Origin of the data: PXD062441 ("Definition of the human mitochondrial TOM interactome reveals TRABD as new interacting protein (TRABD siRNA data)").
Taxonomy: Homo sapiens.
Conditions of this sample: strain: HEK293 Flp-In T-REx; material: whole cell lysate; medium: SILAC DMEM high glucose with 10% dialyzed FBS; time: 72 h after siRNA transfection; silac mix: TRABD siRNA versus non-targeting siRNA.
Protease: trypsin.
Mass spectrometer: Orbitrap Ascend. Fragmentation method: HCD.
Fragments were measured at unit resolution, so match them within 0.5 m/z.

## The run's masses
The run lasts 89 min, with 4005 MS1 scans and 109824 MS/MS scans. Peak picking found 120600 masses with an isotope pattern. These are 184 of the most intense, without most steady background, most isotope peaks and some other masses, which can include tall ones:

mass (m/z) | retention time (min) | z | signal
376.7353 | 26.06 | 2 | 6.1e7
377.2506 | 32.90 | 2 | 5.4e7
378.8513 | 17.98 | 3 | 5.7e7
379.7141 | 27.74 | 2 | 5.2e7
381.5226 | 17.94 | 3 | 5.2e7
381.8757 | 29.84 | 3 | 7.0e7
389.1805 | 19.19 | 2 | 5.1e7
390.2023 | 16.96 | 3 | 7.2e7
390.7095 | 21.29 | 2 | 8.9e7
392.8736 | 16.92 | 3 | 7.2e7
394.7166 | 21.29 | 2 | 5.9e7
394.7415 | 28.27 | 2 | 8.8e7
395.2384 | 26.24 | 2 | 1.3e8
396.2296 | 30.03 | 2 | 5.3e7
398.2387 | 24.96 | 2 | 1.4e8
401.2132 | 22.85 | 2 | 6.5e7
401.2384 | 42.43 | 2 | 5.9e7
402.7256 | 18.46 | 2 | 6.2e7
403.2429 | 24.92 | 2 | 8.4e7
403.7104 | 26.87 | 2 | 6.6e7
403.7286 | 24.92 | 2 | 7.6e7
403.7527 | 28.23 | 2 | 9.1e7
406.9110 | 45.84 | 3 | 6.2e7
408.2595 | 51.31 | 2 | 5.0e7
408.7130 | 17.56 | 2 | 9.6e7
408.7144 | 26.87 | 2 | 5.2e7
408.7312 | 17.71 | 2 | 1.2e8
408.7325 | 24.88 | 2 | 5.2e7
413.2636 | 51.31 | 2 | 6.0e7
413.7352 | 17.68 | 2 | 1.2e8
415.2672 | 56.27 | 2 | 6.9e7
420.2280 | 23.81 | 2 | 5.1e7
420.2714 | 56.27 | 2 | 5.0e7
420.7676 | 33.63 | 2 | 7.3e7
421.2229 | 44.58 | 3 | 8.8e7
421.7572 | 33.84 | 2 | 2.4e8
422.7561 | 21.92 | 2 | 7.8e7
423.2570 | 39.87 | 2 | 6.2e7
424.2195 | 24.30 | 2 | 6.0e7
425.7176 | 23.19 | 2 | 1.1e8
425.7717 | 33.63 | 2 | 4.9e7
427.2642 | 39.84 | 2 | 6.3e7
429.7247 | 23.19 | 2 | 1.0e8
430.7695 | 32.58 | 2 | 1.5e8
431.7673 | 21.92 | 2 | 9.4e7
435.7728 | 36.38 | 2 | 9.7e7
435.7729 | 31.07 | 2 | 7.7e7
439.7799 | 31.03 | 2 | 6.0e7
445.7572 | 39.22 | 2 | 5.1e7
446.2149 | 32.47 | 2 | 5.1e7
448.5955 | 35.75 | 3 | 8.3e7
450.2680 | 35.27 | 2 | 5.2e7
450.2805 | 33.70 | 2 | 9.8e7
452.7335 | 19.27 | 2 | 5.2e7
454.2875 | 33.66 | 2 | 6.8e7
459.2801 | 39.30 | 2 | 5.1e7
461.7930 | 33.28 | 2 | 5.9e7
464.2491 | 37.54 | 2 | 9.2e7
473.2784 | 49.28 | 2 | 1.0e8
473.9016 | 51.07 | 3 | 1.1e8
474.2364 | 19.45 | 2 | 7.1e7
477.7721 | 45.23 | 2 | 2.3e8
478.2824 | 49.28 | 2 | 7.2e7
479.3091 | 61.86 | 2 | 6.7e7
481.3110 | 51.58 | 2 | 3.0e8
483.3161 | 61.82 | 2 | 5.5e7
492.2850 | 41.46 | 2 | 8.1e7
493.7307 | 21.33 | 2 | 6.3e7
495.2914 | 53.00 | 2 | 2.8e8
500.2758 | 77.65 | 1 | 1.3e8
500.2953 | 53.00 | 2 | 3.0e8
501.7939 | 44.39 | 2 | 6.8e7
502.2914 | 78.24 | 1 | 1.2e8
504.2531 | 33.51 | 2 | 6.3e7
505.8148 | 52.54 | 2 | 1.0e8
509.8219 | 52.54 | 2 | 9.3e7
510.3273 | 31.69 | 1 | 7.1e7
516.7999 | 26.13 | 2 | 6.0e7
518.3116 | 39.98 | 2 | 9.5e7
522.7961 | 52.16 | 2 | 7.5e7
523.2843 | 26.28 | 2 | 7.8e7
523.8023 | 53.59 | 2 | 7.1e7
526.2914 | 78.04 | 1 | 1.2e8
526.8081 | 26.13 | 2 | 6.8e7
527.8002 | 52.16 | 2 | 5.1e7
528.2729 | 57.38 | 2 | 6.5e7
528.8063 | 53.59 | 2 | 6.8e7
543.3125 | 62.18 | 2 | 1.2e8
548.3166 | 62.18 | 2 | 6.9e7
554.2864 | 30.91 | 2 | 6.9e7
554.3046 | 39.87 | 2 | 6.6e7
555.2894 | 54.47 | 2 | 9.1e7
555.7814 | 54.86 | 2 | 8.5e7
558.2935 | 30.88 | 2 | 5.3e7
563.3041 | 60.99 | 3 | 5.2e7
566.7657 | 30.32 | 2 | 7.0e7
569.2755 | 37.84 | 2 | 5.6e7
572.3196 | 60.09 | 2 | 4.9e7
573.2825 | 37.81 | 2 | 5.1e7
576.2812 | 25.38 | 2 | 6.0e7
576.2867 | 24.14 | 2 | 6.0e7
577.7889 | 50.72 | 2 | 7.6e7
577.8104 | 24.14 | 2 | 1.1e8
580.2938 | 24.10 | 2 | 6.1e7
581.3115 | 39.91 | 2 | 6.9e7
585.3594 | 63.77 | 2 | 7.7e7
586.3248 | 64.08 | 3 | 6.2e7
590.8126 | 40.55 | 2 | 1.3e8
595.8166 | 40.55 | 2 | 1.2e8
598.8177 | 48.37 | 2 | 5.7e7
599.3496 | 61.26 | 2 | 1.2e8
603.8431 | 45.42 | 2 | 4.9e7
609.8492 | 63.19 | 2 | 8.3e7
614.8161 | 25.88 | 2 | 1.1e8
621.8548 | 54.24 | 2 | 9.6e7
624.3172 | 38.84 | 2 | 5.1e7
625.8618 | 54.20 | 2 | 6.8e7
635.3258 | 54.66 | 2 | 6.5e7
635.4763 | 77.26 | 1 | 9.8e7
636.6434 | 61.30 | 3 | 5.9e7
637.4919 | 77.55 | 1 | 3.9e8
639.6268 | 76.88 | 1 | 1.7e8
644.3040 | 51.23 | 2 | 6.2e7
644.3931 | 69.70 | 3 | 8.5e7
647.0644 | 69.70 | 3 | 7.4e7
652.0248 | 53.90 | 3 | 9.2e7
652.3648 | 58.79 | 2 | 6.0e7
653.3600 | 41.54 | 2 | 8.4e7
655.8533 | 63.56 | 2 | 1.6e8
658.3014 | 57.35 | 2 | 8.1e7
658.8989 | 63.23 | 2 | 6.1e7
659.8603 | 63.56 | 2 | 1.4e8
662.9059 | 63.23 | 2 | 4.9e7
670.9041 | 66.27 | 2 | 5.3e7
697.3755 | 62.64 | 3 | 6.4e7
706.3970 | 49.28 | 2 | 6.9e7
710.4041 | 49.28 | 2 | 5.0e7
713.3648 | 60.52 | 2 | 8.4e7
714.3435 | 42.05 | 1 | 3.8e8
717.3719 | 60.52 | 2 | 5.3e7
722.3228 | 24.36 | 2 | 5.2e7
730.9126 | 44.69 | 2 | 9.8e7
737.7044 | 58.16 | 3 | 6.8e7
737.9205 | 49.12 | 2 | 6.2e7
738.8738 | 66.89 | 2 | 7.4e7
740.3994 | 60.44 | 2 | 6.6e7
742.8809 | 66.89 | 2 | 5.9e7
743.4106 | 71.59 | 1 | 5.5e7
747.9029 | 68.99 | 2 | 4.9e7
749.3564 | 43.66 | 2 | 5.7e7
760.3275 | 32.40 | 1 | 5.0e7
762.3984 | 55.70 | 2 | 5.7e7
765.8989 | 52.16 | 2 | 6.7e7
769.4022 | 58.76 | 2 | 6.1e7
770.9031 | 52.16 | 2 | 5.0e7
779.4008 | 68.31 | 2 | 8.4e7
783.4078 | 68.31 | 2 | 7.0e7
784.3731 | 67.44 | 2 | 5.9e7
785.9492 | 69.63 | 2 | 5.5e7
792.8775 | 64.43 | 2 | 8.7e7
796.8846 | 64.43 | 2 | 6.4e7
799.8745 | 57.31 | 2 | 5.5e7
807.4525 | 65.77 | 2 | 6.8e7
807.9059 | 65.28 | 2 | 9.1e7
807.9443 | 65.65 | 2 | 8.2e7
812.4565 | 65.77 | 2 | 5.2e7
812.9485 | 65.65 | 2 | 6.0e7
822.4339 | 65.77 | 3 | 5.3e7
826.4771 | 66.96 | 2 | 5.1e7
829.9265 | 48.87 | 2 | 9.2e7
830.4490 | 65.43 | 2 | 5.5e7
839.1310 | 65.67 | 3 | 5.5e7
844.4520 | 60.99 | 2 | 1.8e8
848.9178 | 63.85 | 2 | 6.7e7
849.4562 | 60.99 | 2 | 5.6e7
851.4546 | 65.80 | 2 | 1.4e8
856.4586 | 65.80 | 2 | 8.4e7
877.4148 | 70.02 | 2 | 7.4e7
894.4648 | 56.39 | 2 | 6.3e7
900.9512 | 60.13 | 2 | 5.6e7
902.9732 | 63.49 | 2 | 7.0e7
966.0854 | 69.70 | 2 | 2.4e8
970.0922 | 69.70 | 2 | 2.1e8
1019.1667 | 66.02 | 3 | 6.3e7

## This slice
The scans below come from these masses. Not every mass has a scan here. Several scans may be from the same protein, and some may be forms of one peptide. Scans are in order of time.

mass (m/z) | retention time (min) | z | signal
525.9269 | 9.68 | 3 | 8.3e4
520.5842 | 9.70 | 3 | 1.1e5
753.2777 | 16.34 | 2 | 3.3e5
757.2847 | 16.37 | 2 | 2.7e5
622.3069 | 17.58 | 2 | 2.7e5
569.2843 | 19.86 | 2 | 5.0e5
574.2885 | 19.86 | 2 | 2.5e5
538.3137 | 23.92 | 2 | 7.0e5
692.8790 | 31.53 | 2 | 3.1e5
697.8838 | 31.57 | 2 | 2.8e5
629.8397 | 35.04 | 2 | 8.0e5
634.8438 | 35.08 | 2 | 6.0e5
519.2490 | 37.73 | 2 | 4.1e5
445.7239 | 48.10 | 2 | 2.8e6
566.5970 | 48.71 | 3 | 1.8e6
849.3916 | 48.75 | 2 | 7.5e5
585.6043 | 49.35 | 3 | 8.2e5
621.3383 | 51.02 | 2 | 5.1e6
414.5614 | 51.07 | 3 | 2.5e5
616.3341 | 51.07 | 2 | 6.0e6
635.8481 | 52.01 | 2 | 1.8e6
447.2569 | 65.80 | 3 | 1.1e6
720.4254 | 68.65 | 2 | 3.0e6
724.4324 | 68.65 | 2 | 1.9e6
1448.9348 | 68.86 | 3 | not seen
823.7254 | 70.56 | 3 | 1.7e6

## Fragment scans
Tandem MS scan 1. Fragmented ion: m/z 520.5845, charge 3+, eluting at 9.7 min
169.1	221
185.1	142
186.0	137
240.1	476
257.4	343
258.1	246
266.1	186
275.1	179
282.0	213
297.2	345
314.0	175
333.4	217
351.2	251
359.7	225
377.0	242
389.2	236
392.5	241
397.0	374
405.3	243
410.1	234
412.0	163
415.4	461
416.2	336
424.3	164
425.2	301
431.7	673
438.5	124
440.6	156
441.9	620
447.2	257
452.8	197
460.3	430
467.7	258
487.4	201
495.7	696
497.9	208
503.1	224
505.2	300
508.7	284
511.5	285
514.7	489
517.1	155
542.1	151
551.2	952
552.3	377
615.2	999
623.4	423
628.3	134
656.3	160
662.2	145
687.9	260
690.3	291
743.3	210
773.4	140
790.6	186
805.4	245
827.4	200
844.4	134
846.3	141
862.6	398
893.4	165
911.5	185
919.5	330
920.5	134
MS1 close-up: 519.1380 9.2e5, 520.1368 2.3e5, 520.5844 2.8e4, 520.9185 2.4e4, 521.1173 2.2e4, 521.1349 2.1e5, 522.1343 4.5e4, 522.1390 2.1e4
Peak assignments:
  275.1 y2 +QK
  505.2 y4 +TE
  690.3 y6 +GK
  805.4 y7 +D
  862.6 y8 +G
  431.7 y8(2+)
  919.5 y9 +G
  460.3 y9(2+)
  495.7 y10(2+) +A
  687.9 y13(2+) +QQQ
  314.0 b3 +QGQ
  258.1 y2-NH3
  514.7 precursor-H2O(3+)
  920.5 y9 13C
Peptide call: QGQQQAGGDGKTEQK [99%]
Protein: a variant or close relative of Heterogeneous nuclear ribonucleoprotein U (HNRNPU, Q00839)

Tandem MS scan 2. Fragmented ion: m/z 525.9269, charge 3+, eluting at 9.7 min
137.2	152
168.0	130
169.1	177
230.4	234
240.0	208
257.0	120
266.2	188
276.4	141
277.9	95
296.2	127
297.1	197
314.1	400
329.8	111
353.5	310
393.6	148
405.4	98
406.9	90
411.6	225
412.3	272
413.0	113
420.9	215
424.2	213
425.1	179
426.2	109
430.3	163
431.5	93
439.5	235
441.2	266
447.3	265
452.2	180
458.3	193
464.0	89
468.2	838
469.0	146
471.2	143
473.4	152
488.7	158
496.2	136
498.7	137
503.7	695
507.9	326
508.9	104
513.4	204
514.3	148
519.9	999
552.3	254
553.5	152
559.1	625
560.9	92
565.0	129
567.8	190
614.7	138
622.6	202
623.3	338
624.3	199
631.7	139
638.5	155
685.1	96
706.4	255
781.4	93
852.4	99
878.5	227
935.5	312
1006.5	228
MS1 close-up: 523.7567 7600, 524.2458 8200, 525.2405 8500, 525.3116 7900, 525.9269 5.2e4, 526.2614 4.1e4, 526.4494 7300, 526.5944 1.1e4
Relative to scan 1, this peptide measures about 16.03 Da heavier. The peaks in common include that scan's b3. Moved by the same mass, divided by the ion's charge: scan 1's y6 to 706.4, y8 to 878.5, y9 to 935.5, y9(2+) to 468.2, y10(2+) to 503.7.
Peak assignments:
  412.3 y3 +EQK(+8)
  513.4 y4 +T
  706.4 y6 +GK(+8)
  411.6 y7(2+) +D
  878.5 y8 +G
  935.5 y9 +G
  468.2 y9(2+)
  1006.5 y10 +A
  503.7 y10(2+)
  567.8 y11(2+) +Q
  314.1 b3 +QGQ
  137.2 y1-H2O
  266.2 y2-NH3
  169.1 b2-NH3
  296.2 b3-H2O
  552.3 b5-H2O
  852.4 b9-H2O
  519.9 precursor-H2O(3+)
Peptide call: QGQQQAGGDGK(+8)TEQK(+8) [99%]
Protein: a variant or close relative of Heterogeneous nuclear ribonucleoprotein U (HNRNPU, Q00839)

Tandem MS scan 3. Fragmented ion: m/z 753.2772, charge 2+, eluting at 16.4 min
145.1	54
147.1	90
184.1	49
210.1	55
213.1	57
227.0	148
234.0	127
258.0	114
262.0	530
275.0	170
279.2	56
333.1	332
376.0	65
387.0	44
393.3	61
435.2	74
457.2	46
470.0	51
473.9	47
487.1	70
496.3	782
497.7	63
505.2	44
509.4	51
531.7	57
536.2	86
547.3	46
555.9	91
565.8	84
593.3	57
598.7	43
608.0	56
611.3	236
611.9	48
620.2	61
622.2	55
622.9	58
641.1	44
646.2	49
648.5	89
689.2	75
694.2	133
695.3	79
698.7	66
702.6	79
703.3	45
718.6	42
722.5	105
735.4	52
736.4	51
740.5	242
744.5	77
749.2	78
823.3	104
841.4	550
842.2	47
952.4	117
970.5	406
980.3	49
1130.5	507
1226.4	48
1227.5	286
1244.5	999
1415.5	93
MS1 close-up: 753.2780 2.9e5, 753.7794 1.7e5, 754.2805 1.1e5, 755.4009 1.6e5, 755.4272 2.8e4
Peak assignments:
  147.1 y1 +K
  333.1 y3 +GE
  496.3 y4 +Y
  611.3 y5 +D
  740.5 y6 +E
  841.4 y7 +T
  970.5 y8 +E
  1130.5 y9 +C(cam)
  565.8 y9(2+)
  1244.5 y10 +N
  622.9 y10(2+)
  262.0 b2 +TC(cam)
  376.0 b3 +N
  536.2 b4 +C(cam)
  593.3 y5-H2O
  823.3 y7-H2O
  952.4 y8-H2O
  1226.4 y10-H2O
  1227.5 y10-NH3
  749.2 b6-NH3
  234.0 a2
  744.5 precursor-H2O(2+)
  842.2 y7 13C
Peptide call: TC(cam)NC(cam)ETEDYGEK [99%]
Protein: Heterogeneous nuclear ribonucleoprotein U (HNRNPU, Q00839)

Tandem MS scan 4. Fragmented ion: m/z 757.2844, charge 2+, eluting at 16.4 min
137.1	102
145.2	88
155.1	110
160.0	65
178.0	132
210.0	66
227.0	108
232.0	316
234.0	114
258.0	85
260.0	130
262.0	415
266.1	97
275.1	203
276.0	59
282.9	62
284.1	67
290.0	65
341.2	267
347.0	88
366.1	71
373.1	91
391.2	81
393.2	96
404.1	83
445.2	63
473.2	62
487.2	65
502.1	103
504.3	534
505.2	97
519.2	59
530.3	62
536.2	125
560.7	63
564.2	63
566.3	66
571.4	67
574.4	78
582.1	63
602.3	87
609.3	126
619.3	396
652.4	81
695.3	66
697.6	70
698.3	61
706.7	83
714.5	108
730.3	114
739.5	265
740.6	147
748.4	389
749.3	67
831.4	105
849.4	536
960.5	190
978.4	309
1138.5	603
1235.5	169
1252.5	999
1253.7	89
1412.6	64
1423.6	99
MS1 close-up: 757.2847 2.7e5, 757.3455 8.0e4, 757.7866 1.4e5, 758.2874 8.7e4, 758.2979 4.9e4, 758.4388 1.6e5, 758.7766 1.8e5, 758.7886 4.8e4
Against scan 3, the neutral mass is about 8.01 Da heavier. The peaks in common include that scan's b2 and b4. Moved by the same mass: scan 3's y1 to 155.1, y3 to 341.2, y4 to 504.3, y5 to 619.3, y7 to 849.4.
Peak assignments:
  155.1 y1 +K(+8)
  284.1 y2 +E
  341.2 y3 +G
  504.3 y4 +Y
  619.3 y5 +D
  849.4 y7 +TE
  978.4 y8 +E
  1138.5 y9 +C(cam)
  1252.5 y10 +N
  1412.6 y11 +C(cam)
  706.7 y11(2+)
  262.0 b2 +TC(cam)
  536.2 b4 +NC(cam)
  137.1 y1-H2O
  266.1 y2-H2O
  487.2 y4-NH3
  602.3 y5-NH3
  730.3 y6-H2O
  831.4 y7-H2O
  960.5 y8-H2O
  560.7 y9-H2O(2+)
  1235.5 y10-NH3
  519.2 b4-NH3
  234.0 a2
  505.2 y4 13C
  1253.7 y10 13C
Peptide call: TC(cam)NC(cam)ETEDYGEK(+8) [99%]
Protein: Heterogeneous nuclear ribonucleoprotein U (HNRNPU, Q00839)

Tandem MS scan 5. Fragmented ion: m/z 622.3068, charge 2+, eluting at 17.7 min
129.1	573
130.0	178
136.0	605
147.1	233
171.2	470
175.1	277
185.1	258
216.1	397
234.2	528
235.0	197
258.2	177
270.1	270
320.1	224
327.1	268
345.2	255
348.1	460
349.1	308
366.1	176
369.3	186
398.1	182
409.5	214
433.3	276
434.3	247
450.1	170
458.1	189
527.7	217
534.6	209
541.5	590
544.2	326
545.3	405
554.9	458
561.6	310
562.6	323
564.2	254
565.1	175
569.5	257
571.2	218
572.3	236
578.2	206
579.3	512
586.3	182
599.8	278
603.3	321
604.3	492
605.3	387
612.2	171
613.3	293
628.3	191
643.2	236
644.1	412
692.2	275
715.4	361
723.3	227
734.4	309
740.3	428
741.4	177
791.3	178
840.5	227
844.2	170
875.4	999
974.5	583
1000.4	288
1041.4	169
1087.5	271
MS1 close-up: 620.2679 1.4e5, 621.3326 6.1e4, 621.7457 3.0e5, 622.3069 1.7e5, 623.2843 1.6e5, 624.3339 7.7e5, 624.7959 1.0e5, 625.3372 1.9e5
Peak assignments:
  185.1 y1 +R(+10)
  541.5 y4 +NQN
  628.3 y5 +S
  715.4 y6 +S
  875.4 y7 +C(cam)
  974.5 y8 +V
  171.2 b2 +VA
  270.1 b3 +V
  369.3 b4 +V
  1041.4 b10-H2O
  613.3 precursor-H2O(2+)
Peptide call: VAVVC(cam)SSNQNR(+10) [99%]
Protein: RNA polymerase II subunit A C-terminal domain phosphatase SSU72 (SSU72, Q9NP77)

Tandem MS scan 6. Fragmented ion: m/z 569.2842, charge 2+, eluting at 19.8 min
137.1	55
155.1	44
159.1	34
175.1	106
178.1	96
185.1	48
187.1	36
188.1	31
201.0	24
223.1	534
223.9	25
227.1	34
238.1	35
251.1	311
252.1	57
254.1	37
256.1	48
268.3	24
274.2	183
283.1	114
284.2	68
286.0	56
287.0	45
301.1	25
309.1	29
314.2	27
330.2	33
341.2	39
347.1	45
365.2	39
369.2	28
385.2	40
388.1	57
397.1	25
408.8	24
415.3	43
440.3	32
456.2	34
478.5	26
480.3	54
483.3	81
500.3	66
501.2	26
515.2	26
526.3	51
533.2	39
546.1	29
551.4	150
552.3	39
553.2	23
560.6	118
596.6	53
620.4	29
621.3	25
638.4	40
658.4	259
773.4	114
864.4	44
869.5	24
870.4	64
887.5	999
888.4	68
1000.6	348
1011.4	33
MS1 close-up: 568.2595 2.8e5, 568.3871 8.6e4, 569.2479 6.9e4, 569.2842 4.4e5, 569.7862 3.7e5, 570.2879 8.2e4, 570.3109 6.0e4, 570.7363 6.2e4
Peak assignments:
  175.1 y1 +R
  274.2 y2 +V
  500.3 y4 +PE
  658.4 y6 +SA
  773.4 y7 +D
  887.5 y8 +N
  1000.6 y9 +I
  251.1 b2 +HI
  365.2 b3 +N
  480.3 b4 +D
  638.4 b6 +SA
  864.4 b8 +PE
  385.2 y3-H2O
  483.3 y4-NH3
  869.5 y8-H2O
  870.4 y8-NH3
  347.1 b3-H2O
  620.4 b6-H2O
  223.1 a2
  560.6 precursor-H2O(2+)
  501.2 y4 13C
  888.4 y8 13C
Peptide call: HINDSAPEVR [99%]
Protein: Cytoskeleton-associated protein 5 (CKAP5, Q14008)

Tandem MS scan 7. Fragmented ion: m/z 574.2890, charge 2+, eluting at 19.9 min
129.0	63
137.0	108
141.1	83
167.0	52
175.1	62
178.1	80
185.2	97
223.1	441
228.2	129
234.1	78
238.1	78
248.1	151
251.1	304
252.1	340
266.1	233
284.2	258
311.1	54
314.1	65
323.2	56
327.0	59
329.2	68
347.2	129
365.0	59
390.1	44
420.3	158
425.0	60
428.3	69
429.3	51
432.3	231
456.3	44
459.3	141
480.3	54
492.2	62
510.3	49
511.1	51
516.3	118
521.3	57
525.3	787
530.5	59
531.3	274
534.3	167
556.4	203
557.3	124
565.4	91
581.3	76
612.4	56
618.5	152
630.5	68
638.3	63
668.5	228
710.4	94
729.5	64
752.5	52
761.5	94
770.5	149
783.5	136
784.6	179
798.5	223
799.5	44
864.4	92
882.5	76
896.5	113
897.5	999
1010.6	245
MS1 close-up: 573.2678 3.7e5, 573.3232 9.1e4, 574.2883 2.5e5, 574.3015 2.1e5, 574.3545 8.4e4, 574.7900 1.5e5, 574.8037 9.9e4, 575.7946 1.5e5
Compared with scan 6, this peptide measures about 10.01 Da heavier. The peaks in common include scan 6's b2, b4, b6 and b8. Moved by the same mass: that scan's y1 to 185.2, y2 to 284.2, y4 to 510.3, y6 to 668.5, y7 to 783.5.
Peak assignments:
  185.2 y1 +R(+10)
  284.2 y2 +V
  510.3 y4 +PE
  581.3 y5 +A
  668.5 y6 +S
  783.5 y7 +D
  897.5 y8 +N
  1010.6 y9 +I
  251.1 b2 +HI
  480.3 b4 +ND
  638.3 b6 +SA
  864.4 b8 +PE
  347.2 b3-H2O
  223.1 a2
  565.4 precursor-H2O(2+)
Peptide call: HINDSAPEVR(+10) [99%]
Protein: Cytoskeleton-associated protein 5 (CKAP5, Q14008)

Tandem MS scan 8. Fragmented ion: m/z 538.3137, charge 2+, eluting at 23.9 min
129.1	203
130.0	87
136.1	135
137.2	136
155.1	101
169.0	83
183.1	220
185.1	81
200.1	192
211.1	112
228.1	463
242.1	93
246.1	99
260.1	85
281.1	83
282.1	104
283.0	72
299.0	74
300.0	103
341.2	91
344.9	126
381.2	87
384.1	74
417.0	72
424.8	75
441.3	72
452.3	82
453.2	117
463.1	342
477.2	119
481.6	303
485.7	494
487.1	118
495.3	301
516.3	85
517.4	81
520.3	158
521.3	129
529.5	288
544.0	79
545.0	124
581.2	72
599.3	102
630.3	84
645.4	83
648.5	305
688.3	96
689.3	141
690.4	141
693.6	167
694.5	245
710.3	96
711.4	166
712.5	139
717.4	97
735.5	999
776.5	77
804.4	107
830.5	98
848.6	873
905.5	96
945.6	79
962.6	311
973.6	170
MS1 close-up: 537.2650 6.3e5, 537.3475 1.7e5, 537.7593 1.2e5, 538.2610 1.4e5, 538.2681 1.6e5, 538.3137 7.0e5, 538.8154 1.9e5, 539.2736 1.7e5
Peak assignments:
  155.1 y1 +K(+8)
  381.2 y3 +PE
  648.5 y5 +TR(+10)
  735.5 y6 +S
  848.6 y7 +L
  424.8 y7(2+)
  962.6 y8 +N
  481.6 y8(2+)
  228.1 b2 +LN
  341.2 b3 +L
  137.2 y1-H2O
  717.4 y6-H2O
  830.5 y7-H2O
  945.6 y8-NH3
  211.1 b2-NH3
  200.1 a2
Peptide call: LNLSTR(+10)PEK(+8) [99%]
Protein: Threonine--tRNA ligase 1, cytoplasmic (TARS1, P26639)

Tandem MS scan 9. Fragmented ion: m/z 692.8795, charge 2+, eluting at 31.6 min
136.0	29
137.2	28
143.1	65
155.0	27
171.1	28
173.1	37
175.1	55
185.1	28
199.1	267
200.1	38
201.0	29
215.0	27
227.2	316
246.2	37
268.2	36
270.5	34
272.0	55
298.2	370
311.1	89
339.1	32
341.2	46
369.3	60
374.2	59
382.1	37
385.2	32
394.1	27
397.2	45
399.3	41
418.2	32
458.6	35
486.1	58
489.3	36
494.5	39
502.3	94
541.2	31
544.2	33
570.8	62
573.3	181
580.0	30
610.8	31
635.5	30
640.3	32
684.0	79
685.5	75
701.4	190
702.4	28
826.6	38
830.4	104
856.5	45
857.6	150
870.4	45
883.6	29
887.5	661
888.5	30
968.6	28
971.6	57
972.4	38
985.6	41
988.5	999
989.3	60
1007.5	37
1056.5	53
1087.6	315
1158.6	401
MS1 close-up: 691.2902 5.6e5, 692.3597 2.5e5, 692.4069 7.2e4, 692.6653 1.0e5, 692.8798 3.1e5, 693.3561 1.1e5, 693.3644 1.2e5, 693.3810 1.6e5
Peak assignments:
  175.1 y1 +R
  246.2 y2 +A
  374.2 y3 +Q
  502.3 y4 +Q
  573.3 y5 +A
  701.4 y6 +Q
  830.4 y7 +E
  887.5 y8 +G
  988.5 y9 +T
  1087.6 y10 +V
  1158.6 y11 +A
  227.2 b2 +LL
  298.2 b3 +A
  397.2 b4 +V
  883.6 b9
  870.4 y8-NH3
  971.6 y9-NH3
  199.1 a2
  369.3 a4
  684.0 precursor-H2O(2+)
  702.4 y6 13C
  888.5 y8 13C
  972.4 y9-NH3 13C
Peptide call: LLAVTGEQAQQAR [99%]
Protein: Alanine--tRNA ligase, mitochondrial (AARS2, Q5JTZ9)

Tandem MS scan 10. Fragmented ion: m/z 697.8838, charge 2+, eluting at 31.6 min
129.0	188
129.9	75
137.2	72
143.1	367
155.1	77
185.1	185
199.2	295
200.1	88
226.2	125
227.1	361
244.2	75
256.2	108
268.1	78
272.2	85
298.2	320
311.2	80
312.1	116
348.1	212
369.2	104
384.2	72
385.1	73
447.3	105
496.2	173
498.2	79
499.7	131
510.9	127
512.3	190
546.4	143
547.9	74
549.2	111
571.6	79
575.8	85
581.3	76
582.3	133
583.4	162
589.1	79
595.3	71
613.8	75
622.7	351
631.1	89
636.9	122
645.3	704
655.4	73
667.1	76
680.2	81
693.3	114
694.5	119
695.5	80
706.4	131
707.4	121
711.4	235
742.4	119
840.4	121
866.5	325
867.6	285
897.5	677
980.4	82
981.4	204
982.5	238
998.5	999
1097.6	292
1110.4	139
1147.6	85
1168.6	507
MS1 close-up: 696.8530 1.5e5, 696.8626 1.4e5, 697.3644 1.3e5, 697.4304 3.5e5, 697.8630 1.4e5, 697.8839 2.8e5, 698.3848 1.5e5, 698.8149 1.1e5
Relative to scan 9, this peptide measures about 10.01 Da heavier. The peaks in common include scan 9's b2 and b3. Shifted by that mass: that scan's y1 to 185.1, y2 to 256.2, y3 to 384.2, y4 to 512.3, y5 to 583.4.
Peak assignments:
  185.1 y1 +R(+10)
  256.2 y2 +A
  384.2 y3 +Q
  512.3 y4 +Q
  583.4 y5 +A
  711.4 y6 +Q
  840.4 y7 +E
  897.5 y8 +G
  998.5 y9 +T
  499.7 y9(2+)
  1097.6 y10 +V
  549.2 y10(2+)
  1168.6 y11 +A
  227.1 b2 +LL
  298.2 b3 +A
  199.2 a2
  369.2 a4
Peptide call: LLAVTGEQAQQAR(+10) [99%]
Protein: Alanine--tRNA ligase, mitochondrial (AARS2, Q5JTZ9)

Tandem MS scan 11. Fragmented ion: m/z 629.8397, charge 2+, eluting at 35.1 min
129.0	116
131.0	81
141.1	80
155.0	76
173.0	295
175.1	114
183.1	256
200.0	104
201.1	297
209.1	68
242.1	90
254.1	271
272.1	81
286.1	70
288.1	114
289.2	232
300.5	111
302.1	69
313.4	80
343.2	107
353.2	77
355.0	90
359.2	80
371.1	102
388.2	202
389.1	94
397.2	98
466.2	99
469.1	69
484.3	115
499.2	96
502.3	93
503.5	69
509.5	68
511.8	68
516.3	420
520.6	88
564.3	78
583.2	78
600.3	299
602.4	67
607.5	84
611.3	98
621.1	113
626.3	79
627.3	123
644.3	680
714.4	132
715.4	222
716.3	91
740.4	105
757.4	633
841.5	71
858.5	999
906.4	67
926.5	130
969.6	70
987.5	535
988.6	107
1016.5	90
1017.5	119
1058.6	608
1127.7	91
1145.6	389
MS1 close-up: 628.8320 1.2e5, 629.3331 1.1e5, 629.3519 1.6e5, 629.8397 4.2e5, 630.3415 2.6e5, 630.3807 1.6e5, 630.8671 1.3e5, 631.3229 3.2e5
Peak assignments:
  175.1 y1 +R
  289.2 y2 +N
  388.2 y3 +V
  516.3 y4 +Q
  644.3 y5 +Q
  757.4 y6 +L
  858.5 y7 +T
  987.5 y8 +E
  1058.6 y9 +A
  1145.6 y10 +S
  201.1 b2 +LS
  502.3 b5 +AET
  499.2 y4-NH3
  626.3 y5-H2O
  627.3 y5-NH3
  740.4 y6-NH3
  841.5 y7-NH3
  969.6 y8-H2O
  564.3 y10-H2O(2+)
  183.1 b2-H2O
  254.1 b3-H2O
  484.3 b5-H2O
  173.0 a2
  715.4 a7
  272.1 b3 or y2-NH3
  621.1 precursor-H2O(2+)
  988.6 y8 13C
Peptide call: LSAETLQQVNR [99%]
Protein: Pseudouridylate synthase 1 homolog (PUS1, Q9Y606)

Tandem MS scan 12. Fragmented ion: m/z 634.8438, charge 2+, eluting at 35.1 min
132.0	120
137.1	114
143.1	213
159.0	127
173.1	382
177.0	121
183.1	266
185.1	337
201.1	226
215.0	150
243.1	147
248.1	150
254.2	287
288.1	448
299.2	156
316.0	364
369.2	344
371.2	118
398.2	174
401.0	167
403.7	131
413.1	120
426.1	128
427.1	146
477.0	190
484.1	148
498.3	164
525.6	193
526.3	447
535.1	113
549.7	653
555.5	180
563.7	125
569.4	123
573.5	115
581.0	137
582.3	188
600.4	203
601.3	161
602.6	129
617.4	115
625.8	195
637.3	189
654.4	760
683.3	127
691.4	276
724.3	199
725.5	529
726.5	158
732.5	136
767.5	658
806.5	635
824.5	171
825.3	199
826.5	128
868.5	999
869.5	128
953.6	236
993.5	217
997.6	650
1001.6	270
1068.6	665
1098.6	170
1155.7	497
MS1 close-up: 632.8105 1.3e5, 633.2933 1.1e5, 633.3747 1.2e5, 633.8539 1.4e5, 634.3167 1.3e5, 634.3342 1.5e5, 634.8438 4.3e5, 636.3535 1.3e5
Relative to scan 11, the neutral mass is about 10.01 Da heavier. The peaks in common include that scan's b2. Moved by the same mass: scan 11's y1 to 185.1, y2 to 299.2, y3 to 398.2, y4 to 526.3, y5 to 654.4.
Peak assignments:
  185.1 y1 +R(+10)
  299.2 y2 +N
  398.2 y3 +V
  526.3 y4 +Q
  654.4 y5 +Q
  767.5 y6 +L
  868.5 y7 +T
  997.6 y8 +E
  1068.6 y9 +A
  535.1 y9(2+)
  1155.7 y10 +S
  201.1 b2 +LS
  637.3 y5-NH3
  183.1 b2-H2O
  254.2 b3-H2O
  725.5 b7-H2O
  953.6 b9-NH3
  173.1 a2
  625.8 precursor-H2O(2+)
  726.5 b7-H2O 13C
  869.5 y7 13C
Peptide call: LSAETLQQVNR(+10) [99%]
Protein: Pseudouridylate synthase 1 homolog (PUS1, Q9Y606)

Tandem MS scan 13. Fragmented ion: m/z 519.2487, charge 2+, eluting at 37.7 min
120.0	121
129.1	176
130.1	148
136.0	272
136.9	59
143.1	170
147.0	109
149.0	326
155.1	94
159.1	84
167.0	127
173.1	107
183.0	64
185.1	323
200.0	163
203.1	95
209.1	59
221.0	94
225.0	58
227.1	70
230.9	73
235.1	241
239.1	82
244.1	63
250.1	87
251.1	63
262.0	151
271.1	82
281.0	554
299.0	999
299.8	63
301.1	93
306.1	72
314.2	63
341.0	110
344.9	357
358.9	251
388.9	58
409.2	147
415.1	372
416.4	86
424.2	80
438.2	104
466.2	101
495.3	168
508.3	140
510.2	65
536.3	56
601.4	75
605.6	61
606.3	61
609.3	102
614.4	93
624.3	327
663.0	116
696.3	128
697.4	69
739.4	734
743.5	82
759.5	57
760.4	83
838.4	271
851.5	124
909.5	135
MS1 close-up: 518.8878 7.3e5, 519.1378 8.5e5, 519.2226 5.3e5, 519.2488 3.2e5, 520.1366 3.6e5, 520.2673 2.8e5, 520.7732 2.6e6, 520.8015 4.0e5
Peak assignments:
  185.1 y1 +R(+10)
  495.3 y3 +YF
  624.3 y4 +E
  739.4 y5 +D
  838.4 y6 +V
  909.5 y7 +A
  129.1 b2 +GA
  200.0 b3 +A
  167.0 y1-H2O
  314.2 y2-H2O
  606.3 y4-H2O
  510.2 precursor-H2O(2+)
  120.0 imm F
  136.0 imm Y
Peptide call: GAAVDEYFR(+10) [99%]
Protein: Histone-arginine methyltransferase CARM1 (CARM1, Q86X55)

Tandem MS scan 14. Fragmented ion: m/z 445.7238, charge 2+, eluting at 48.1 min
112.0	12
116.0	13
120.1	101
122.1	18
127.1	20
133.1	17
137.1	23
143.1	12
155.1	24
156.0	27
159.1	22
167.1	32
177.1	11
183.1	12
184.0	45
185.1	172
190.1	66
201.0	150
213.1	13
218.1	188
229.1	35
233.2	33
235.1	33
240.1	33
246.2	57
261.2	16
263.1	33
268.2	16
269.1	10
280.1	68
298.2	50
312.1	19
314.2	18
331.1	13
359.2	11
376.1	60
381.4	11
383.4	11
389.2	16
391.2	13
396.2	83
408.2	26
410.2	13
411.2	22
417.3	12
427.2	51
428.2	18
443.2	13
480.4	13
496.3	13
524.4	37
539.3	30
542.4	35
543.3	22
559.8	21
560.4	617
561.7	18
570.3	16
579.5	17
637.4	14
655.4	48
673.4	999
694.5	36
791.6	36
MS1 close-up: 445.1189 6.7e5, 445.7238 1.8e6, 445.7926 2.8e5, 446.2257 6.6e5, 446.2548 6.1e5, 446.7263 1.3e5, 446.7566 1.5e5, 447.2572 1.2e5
Peak assignments:
  185.1 y1 +R(+10)
  298.2 y2 +L
  560.4 y4 +DF
  673.4 y5 +L
  218.1 b2 +GC(cam)
  167.1 y1-H2O
  427.2 y3-H2O
  542.4 y4-H2O
  655.4 y5-H2O
  201.0 b2-NH3
  190.1 a2
  120.1 imm F
Peptide call: GC(cam)LDFLR(+10) [99%]
Protein: Threonine--tRNA ligase 1, cytoplasmic (TARS1, P26639)

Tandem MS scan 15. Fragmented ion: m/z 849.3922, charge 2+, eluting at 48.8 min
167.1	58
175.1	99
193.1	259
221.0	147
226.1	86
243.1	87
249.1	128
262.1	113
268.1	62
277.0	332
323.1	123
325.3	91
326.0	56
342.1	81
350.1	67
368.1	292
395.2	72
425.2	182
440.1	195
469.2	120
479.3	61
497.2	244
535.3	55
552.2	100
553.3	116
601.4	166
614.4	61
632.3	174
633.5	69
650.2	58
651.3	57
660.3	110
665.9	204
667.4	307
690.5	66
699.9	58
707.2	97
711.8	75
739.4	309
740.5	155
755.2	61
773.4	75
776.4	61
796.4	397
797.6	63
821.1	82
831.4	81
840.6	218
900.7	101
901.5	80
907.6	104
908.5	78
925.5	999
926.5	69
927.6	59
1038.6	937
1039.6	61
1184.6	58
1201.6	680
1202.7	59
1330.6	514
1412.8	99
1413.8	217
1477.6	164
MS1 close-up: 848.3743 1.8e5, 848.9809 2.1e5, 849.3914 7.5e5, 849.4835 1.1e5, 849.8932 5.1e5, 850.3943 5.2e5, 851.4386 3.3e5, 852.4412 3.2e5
Peak assignments:
  175.1 y1 +R
  262.1 y2 +S
  425.2 y3 +Y
  553.3 y4 +K
  667.4 y5 +N
  796.4 y6 +E
  925.5 y7 +E
  1038.6 y8 +I
  1201.6 y9 +Y
  601.4 y9(2+)
  1330.6 y10 +E
  665.9 y10(2+)
  1477.6 y11 +F
  739.4 y11(2+)
  821.1 y12(2+) +Y
  221.0 b2 +GY
  368.1 b3 +F
  497.2 b4 +E
  660.3 b5 +Y
  773.4 b6 +I
  535.3 y4-H2O
  1184.6 y9-NH3
  350.1 b3-H2O
  479.3 b4-H2O
  755.2 b6-H2O
  193.1 a2
  469.2 a4
  632.3 a5
  840.6 precursor-H2O(2+)
  797.6 y6 13C
  926.5 y7 13C
  1039.6 y8 13C
  1202.7 y9 13C
Peptide call: GYFEYIEENKYSR [99%]
Protein: Heterogeneous nuclear ribonucleoprotein U (HNRNPU, Q00839)

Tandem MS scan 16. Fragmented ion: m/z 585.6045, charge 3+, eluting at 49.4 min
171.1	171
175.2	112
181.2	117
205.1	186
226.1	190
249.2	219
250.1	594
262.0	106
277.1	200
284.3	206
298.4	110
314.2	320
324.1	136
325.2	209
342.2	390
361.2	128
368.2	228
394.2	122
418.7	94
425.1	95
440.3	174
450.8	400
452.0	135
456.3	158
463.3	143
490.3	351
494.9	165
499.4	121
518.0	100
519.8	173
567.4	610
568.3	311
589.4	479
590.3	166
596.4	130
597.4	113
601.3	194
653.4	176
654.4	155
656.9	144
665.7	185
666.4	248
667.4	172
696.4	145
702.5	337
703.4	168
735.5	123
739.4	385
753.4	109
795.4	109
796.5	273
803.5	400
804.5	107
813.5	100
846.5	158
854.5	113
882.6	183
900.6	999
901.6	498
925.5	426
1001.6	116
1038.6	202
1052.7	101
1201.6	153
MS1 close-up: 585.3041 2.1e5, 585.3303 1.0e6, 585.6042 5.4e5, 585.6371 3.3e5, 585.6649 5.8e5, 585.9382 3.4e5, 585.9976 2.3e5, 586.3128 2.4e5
Against scan 15, the neutral mass is about 57.02 Da heavier. Recurring here: scan 15's y1, y2, y6, y7, y8, y9, y9(2+) and y11(2+).
Peak assignments:
  175.2 y1 +R
  262.0 y2 +S
  796.5 y6
  925.5 y7 +E
  463.3 y7(2+)
  1038.6 y8 +I
  519.8 y8(2+)
  1201.6 y9 +Y
  601.3 y9(2+)
  739.4 y11(2+) +FE
  250.1 a2
  425.1 b3 or y3
  656.9 b10-H2O(2+) or y10-H2O(2+)
  665.7 y10(2+) or b10(2+)
Peptide call: (cam)-GYFEYIEENKYSR [55%]; else another sequence or form [45%]
Protein: Heterogeneous nuclear ribonucleoprotein U (HNRNPU, Q00839), if the peptide is right

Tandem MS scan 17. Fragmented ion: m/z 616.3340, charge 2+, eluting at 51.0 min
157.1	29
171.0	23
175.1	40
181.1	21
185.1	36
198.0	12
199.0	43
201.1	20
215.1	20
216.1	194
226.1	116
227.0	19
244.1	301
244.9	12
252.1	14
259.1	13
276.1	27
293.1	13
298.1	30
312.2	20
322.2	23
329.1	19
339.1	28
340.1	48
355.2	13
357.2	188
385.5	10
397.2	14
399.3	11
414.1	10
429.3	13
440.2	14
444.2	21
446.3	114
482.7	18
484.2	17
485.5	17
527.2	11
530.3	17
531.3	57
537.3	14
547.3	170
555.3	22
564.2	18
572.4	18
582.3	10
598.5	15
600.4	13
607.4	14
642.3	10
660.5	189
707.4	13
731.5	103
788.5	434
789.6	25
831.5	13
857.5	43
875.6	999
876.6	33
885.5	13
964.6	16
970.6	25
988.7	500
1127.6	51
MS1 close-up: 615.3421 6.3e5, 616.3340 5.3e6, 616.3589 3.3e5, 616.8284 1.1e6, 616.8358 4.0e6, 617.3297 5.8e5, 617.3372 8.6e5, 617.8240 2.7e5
Peak assignments:
  175.1 y1 +R
  276.1 y2 +T
  446.3 y4 +GL
  547.3 y5 +T
  660.5 y6 +L
  731.5 y7 +A
  788.5 y8 +G
  875.6 y9 +S
  988.7 y10 +L
  244.1 b2 +NE
  357.2 b3 +L
  444.2 b4 +S
  157.1 y1-H2O
  857.5 y9-H2O
  970.6 y10-H2O
  226.1 b2-H2O
  339.1 b3-H2O
  340.1 b3-NH3
  555.3 b6-NH3
  216.1 a2
  789.6 y8 13C
  876.6 y9 13C
Peptide call: NELSGALTGLTR [99%]
Protein: Threonine--tRNA ligase 1, cytoplasmic (TARS1, P26639)

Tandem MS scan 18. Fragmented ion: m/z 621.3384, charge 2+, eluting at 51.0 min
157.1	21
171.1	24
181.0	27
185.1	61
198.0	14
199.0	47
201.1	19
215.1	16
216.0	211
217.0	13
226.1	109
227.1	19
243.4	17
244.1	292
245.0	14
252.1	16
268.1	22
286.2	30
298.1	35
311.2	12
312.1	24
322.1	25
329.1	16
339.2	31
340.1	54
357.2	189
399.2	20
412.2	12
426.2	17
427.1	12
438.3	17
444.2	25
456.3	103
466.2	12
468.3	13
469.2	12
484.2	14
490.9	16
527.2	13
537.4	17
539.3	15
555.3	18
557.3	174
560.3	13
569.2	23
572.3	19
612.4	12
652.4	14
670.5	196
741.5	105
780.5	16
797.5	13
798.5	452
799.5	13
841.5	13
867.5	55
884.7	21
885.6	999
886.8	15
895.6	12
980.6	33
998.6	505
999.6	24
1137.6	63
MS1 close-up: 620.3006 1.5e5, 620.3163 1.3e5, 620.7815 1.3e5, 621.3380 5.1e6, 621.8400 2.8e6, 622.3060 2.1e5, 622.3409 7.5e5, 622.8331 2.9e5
Relative to scan 17, this peptide measures about 10.01 Da heavier. Recurring here: scan 17's b2, b3 and b4. Moved by the same mass: scan 17's y1 to 185.1, y2 to 286.2, y4 to 456.3, y5 to 557.3, y6 to 670.5.
Peak assignments:
  185.1 y1 +R(+10)
  286.2 y2 +T
  399.2 y3 +L
  456.3 y4 +G
  557.3 y5 +T
  670.5 y6 +L
  741.5 y7 +A
  798.5 y8 +G
  885.6 y9 +S
  998.6 y10 +L
  244.1 b2 +NE
  357.2 b3 +L
  444.2 b4 +S
  268.1 y2-H2O
  867.5 y9-H2O
  980.6 y10-H2O
  226.1 b2-H2O
  339.2 b3-H2O
  340.1 b3-NH3
  216.0 a2
  799.5 y8 13C
  999.6 y10 13C
Peptide call: NELSGALTGLTR(+10) [99%]
Protein: Threonine--tRNA ligase 1, cytoplasmic (TARS1, P26639)

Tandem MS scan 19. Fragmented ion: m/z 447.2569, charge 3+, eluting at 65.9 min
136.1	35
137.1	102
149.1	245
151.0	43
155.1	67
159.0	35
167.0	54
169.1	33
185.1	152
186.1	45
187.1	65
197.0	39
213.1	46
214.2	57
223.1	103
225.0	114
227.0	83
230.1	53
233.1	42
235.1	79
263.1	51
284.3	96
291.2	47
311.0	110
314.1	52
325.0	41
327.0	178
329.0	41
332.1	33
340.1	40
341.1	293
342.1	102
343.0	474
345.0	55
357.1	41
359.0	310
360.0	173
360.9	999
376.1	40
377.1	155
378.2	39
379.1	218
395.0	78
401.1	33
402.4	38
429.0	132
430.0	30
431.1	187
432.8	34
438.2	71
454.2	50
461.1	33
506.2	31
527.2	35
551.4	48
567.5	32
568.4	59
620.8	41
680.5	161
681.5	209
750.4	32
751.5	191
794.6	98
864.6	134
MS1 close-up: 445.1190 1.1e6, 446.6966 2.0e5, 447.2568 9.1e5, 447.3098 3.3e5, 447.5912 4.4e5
Peak assignments:
  155.1 y1 +K(+8)
  291.2 y2 +K(+8)
  438.2 y3 +F
  551.4 y4 +I
  680.5 y5 +E
  341.1 y5(2+)
  751.5 y6 +A
  864.6 y7 +L
  432.8 y7(2+)
  214.2 b2 +VN
  329.0 b3 +D
  137.1 y1-H2O
Peptide call: VNDFLAEIFK(+8)K(+8) [99%]
Protein: Cytoskeleton-associated protein 5 (CKAP5, Q14008)

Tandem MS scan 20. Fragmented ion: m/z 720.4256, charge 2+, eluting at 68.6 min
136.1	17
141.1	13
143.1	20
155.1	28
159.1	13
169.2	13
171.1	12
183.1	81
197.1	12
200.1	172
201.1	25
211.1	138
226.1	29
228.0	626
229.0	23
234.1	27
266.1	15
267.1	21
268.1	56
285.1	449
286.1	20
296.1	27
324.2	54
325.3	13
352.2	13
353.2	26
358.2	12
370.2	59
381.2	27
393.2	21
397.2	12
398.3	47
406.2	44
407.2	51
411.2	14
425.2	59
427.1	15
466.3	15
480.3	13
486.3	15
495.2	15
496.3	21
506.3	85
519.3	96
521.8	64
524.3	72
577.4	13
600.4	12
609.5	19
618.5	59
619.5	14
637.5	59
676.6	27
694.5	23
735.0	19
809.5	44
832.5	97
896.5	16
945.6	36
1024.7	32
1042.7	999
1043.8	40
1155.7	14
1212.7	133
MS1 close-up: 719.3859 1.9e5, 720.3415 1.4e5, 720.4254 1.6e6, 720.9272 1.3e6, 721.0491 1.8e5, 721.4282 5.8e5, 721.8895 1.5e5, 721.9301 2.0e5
Peak assignments:
  234.1 y2 +SK
  406.2 y4 +GD
  519.3 y5 +L
  618.5 y6 +V
  832.5 y8 +IT
  945.6 y9 +I
  1042.7 y10 +P
  521.8 y10(2+)
  1212.7 y12 +GI
  228.0 b2 +NL
  285.1 b3 +G
  398.3 b4 +I
  1024.7 y10-H2O
  211.1 b2-NH3
  267.1 b3-H2O
  268.1 b3-NH3
  381.2 b4-NH3
  200.1 a2
  370.2 a4
  619.5 y6 13C
  1043.8 y10 13C
Peptide call: NLGIPIITVLGDSK [99%]
Protein: Cytoskeleton-associated protein 5 (CKAP5, Q14008)

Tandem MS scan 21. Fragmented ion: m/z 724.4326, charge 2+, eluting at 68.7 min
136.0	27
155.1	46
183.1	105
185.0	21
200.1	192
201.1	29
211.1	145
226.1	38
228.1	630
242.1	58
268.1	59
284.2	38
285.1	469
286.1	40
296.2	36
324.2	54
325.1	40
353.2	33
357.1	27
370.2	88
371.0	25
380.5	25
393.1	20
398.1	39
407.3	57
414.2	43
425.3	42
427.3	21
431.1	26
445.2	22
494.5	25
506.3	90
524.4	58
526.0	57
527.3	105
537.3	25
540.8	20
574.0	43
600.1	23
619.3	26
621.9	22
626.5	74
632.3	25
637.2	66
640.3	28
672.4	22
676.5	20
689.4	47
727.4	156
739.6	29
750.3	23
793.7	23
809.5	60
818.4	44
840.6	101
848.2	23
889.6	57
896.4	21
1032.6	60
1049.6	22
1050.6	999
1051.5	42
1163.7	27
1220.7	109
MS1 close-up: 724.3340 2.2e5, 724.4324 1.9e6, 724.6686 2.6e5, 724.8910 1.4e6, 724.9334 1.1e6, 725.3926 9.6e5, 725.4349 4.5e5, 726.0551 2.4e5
Relative to scan 20, the neutral mass is about 8.01 Da heavier. Recurring here: that scan's b2, b3 and b4. Shifted by that mass: scan 20's y2 to 242.1, y4 to 414.2, y5 to 527.3, y6 to 626.5, y8 to 840.6.
Peak assignments:
  155.1 y1 +K(+8)
  242.1 y2 +S
  357.1 y3 +D
  414.2 y4 +G
  527.3 y5 +L
  626.5 y6 +V
  727.4 y7 +T
  840.6 y8 +I
  1050.6 y10 +PI
  1163.7 y11 +I
  1220.7 y12 +G
  228.1 b2 +NL
  285.1 b3 +G
  398.1 b4 +I
  1032.6 y10-H2O
  211.1 b2-NH3
  268.1 b3-NH3
  200.1 a2
  370.2 a4
  1051.5 y10 13C
Peptide call: NLGIPIITVLGDSK(+8) [99%]
Protein: Cytoskeleton-associated protein 5 (CKAP5, Q14008)

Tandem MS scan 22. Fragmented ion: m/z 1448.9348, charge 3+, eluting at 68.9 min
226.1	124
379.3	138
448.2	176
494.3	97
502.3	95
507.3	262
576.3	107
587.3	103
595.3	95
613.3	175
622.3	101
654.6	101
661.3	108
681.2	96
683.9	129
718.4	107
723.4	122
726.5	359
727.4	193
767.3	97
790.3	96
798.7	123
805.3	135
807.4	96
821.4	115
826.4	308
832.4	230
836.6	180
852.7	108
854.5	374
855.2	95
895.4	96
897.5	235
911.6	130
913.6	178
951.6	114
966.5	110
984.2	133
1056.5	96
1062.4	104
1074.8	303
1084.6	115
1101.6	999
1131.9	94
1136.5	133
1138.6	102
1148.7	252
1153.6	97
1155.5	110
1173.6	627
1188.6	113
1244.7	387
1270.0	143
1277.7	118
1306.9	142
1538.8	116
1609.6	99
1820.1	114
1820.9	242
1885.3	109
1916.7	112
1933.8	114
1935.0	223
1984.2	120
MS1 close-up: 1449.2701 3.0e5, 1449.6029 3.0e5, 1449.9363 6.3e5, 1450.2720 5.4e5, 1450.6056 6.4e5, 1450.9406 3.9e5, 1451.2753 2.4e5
Peak assignments:
  226.1 y2 +AK(+8)
  718.4 y6
  1148.7 y10
  1277.7 y11 +E
  1538.8 y13 +NF
  1609.6 y14 +A
  805.3 y14(2+)
  1916.7 y16 +C(cam)F
  895.4 b7
  587.3 b9(2+) +DY
  1155.5 b19-H2O(2+) or b9-H2O
Peptide call: TC(cam)NC(cam)ETEDYGEK(+8)FDENDVITC(cam)FANFESDEVELSYAK(+8) [90%]
Protein: Heterogeneous nuclear ribonucleoprotein U (HNRNPU, Q00839)

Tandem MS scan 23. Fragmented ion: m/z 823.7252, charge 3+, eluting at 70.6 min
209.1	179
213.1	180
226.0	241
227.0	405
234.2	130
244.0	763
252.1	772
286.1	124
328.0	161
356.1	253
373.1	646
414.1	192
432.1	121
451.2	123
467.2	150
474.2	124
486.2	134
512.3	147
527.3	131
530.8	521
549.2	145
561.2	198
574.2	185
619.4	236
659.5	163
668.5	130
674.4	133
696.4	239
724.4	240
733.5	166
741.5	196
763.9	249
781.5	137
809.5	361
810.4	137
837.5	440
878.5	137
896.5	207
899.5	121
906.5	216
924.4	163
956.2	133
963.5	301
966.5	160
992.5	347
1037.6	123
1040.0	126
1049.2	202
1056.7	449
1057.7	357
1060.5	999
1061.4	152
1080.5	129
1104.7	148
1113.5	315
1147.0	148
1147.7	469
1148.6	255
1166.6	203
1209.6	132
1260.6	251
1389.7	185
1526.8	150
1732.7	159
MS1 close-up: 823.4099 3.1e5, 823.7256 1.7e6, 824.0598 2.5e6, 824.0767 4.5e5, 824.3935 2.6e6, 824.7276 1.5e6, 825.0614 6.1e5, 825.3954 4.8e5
Peak assignments:
  252.1 y2 +PK(+8)
  512.3 y4 +FL
  659.5 y5 +F
  906.5 y7 +SC(cam)
  963.5 y8 +G
  1060.5 y9 +P
  530.8 y9(2+)
  1147.7 y10 +S
  574.2 y10(2+)
  1260.6 y11 +L
  1389.7 y12 +E
  1526.8 y13 +H
  763.9 y13(2+)
  837.5 y14(2+) +F
  992.5 y16(2+) +YF
  1049.2 y17(2+) +L
  1113.5 y18(2+) +E
  244.0 b2 +DQ
  373.1 b3 +E
  486.2 b4 +L
  1080.5 b8
  1209.6 b9 +E
  234.2 y2-H2O
  1040.0 y17-H2O(2+)
  1104.7 y18-H2O(2+)
  226.0 b2-H2O
  227.0 b2-NH3
  356.1 b3-NH3
  696.4 b11-H2O(2+)
  1061.4 y9 13C
  1148.6 y10 13C
Peptide call: DQELYFFHELSPGSC(cam)FFLPK(+8) [99%]
Protein: Threonine--tRNA ligase 1, cytoplasmic (TARS1, P26639)

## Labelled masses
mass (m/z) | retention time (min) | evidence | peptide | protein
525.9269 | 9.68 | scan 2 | QGQQQAGGDGK(+8)TEQK(+8) | a variant or close relative of HNRNPU
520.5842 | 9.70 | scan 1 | QGQQQAGGDGKTEQK | a variant or close relative of HNRNPU
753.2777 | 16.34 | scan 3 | TC(cam)NC(cam)ETEDYGEK | HNRNPU
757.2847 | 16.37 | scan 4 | TC(cam)NC(cam)ETEDYGEK(+8) | HNRNPU
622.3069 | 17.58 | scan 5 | VAVVC(cam)SSNQNR(+10) | SSU72
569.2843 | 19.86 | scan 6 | HINDSAPEVR | CKAP5
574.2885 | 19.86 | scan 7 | HINDSAPEVR(+10) | CKAP5
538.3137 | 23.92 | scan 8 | LNLSTR(+10)PEK(+8) | TARS1
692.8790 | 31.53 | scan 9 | LLAVTGEQAQQAR | AARS2
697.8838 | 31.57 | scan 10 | LLAVTGEQAQQAR(+10) | AARS2
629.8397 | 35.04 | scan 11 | LSAETLQQVNR | PUS1
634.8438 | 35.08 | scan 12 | LSAETLQQVNR(+10) | PUS1
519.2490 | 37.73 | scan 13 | GAAVDEYFR(+10) | CARM1
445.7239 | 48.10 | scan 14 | GC(cam)LDFLR(+10) | TARS1
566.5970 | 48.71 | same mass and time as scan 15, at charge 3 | GYFEYIEENKYSR | HNRNPU
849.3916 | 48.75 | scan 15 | GYFEYIEENKYSR | HNRNPU
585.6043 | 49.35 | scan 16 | (cam)-GYFEYIEENKYSR (uncertain) | HNRNPU, if the peptide is right
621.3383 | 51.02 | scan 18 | NELSGALTGLTR(+10) | TARS1
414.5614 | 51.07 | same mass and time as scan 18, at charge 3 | NELSGALTGLTR(+10) | TARS1
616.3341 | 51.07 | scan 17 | NELSGALTGLTR | TARS1
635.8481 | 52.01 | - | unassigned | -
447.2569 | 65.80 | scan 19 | VNDFLAEIFK(+8)K(+8) | CKAP5
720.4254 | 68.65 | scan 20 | NLGIPIITVLGDSK | CKAP5
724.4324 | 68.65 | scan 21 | NLGIPIITVLGDSK(+8) | CKAP5
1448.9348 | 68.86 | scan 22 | TC(cam)NC(cam)ETEDYGEK(+8)FDENDVITC(cam)FANFESDEVELSYAK(+8) | HNRNPU
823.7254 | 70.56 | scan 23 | DQELYFFHELSPGSC(cam)FFLPK(+8) | TARS1

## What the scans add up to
- Scans 1, 2, 3, 4, 15 and 22: 4 peptides of Heterogeneous nuclear ribonucleoprotein U (HNRNPU, Q00839) or of its close relatives. Scan 16 may belong here too.
- Scans 6, 7, 19, 20 and 21: 3 peptides of Cytoskeleton-associated protein 5 (CKAP5, Q14008). These scans cover residues 447-456, 941-954 and 1829-1839 of its 2032 residues.
- Scans 8, 14, 17, 18 and 23: 4 peptides of Threonine--tRNA ligase 1, cytoplasmic (TARS1, P26639). These scans cover residues 329-348, 443-454, 478-484 and 496-504 of its 723 residues.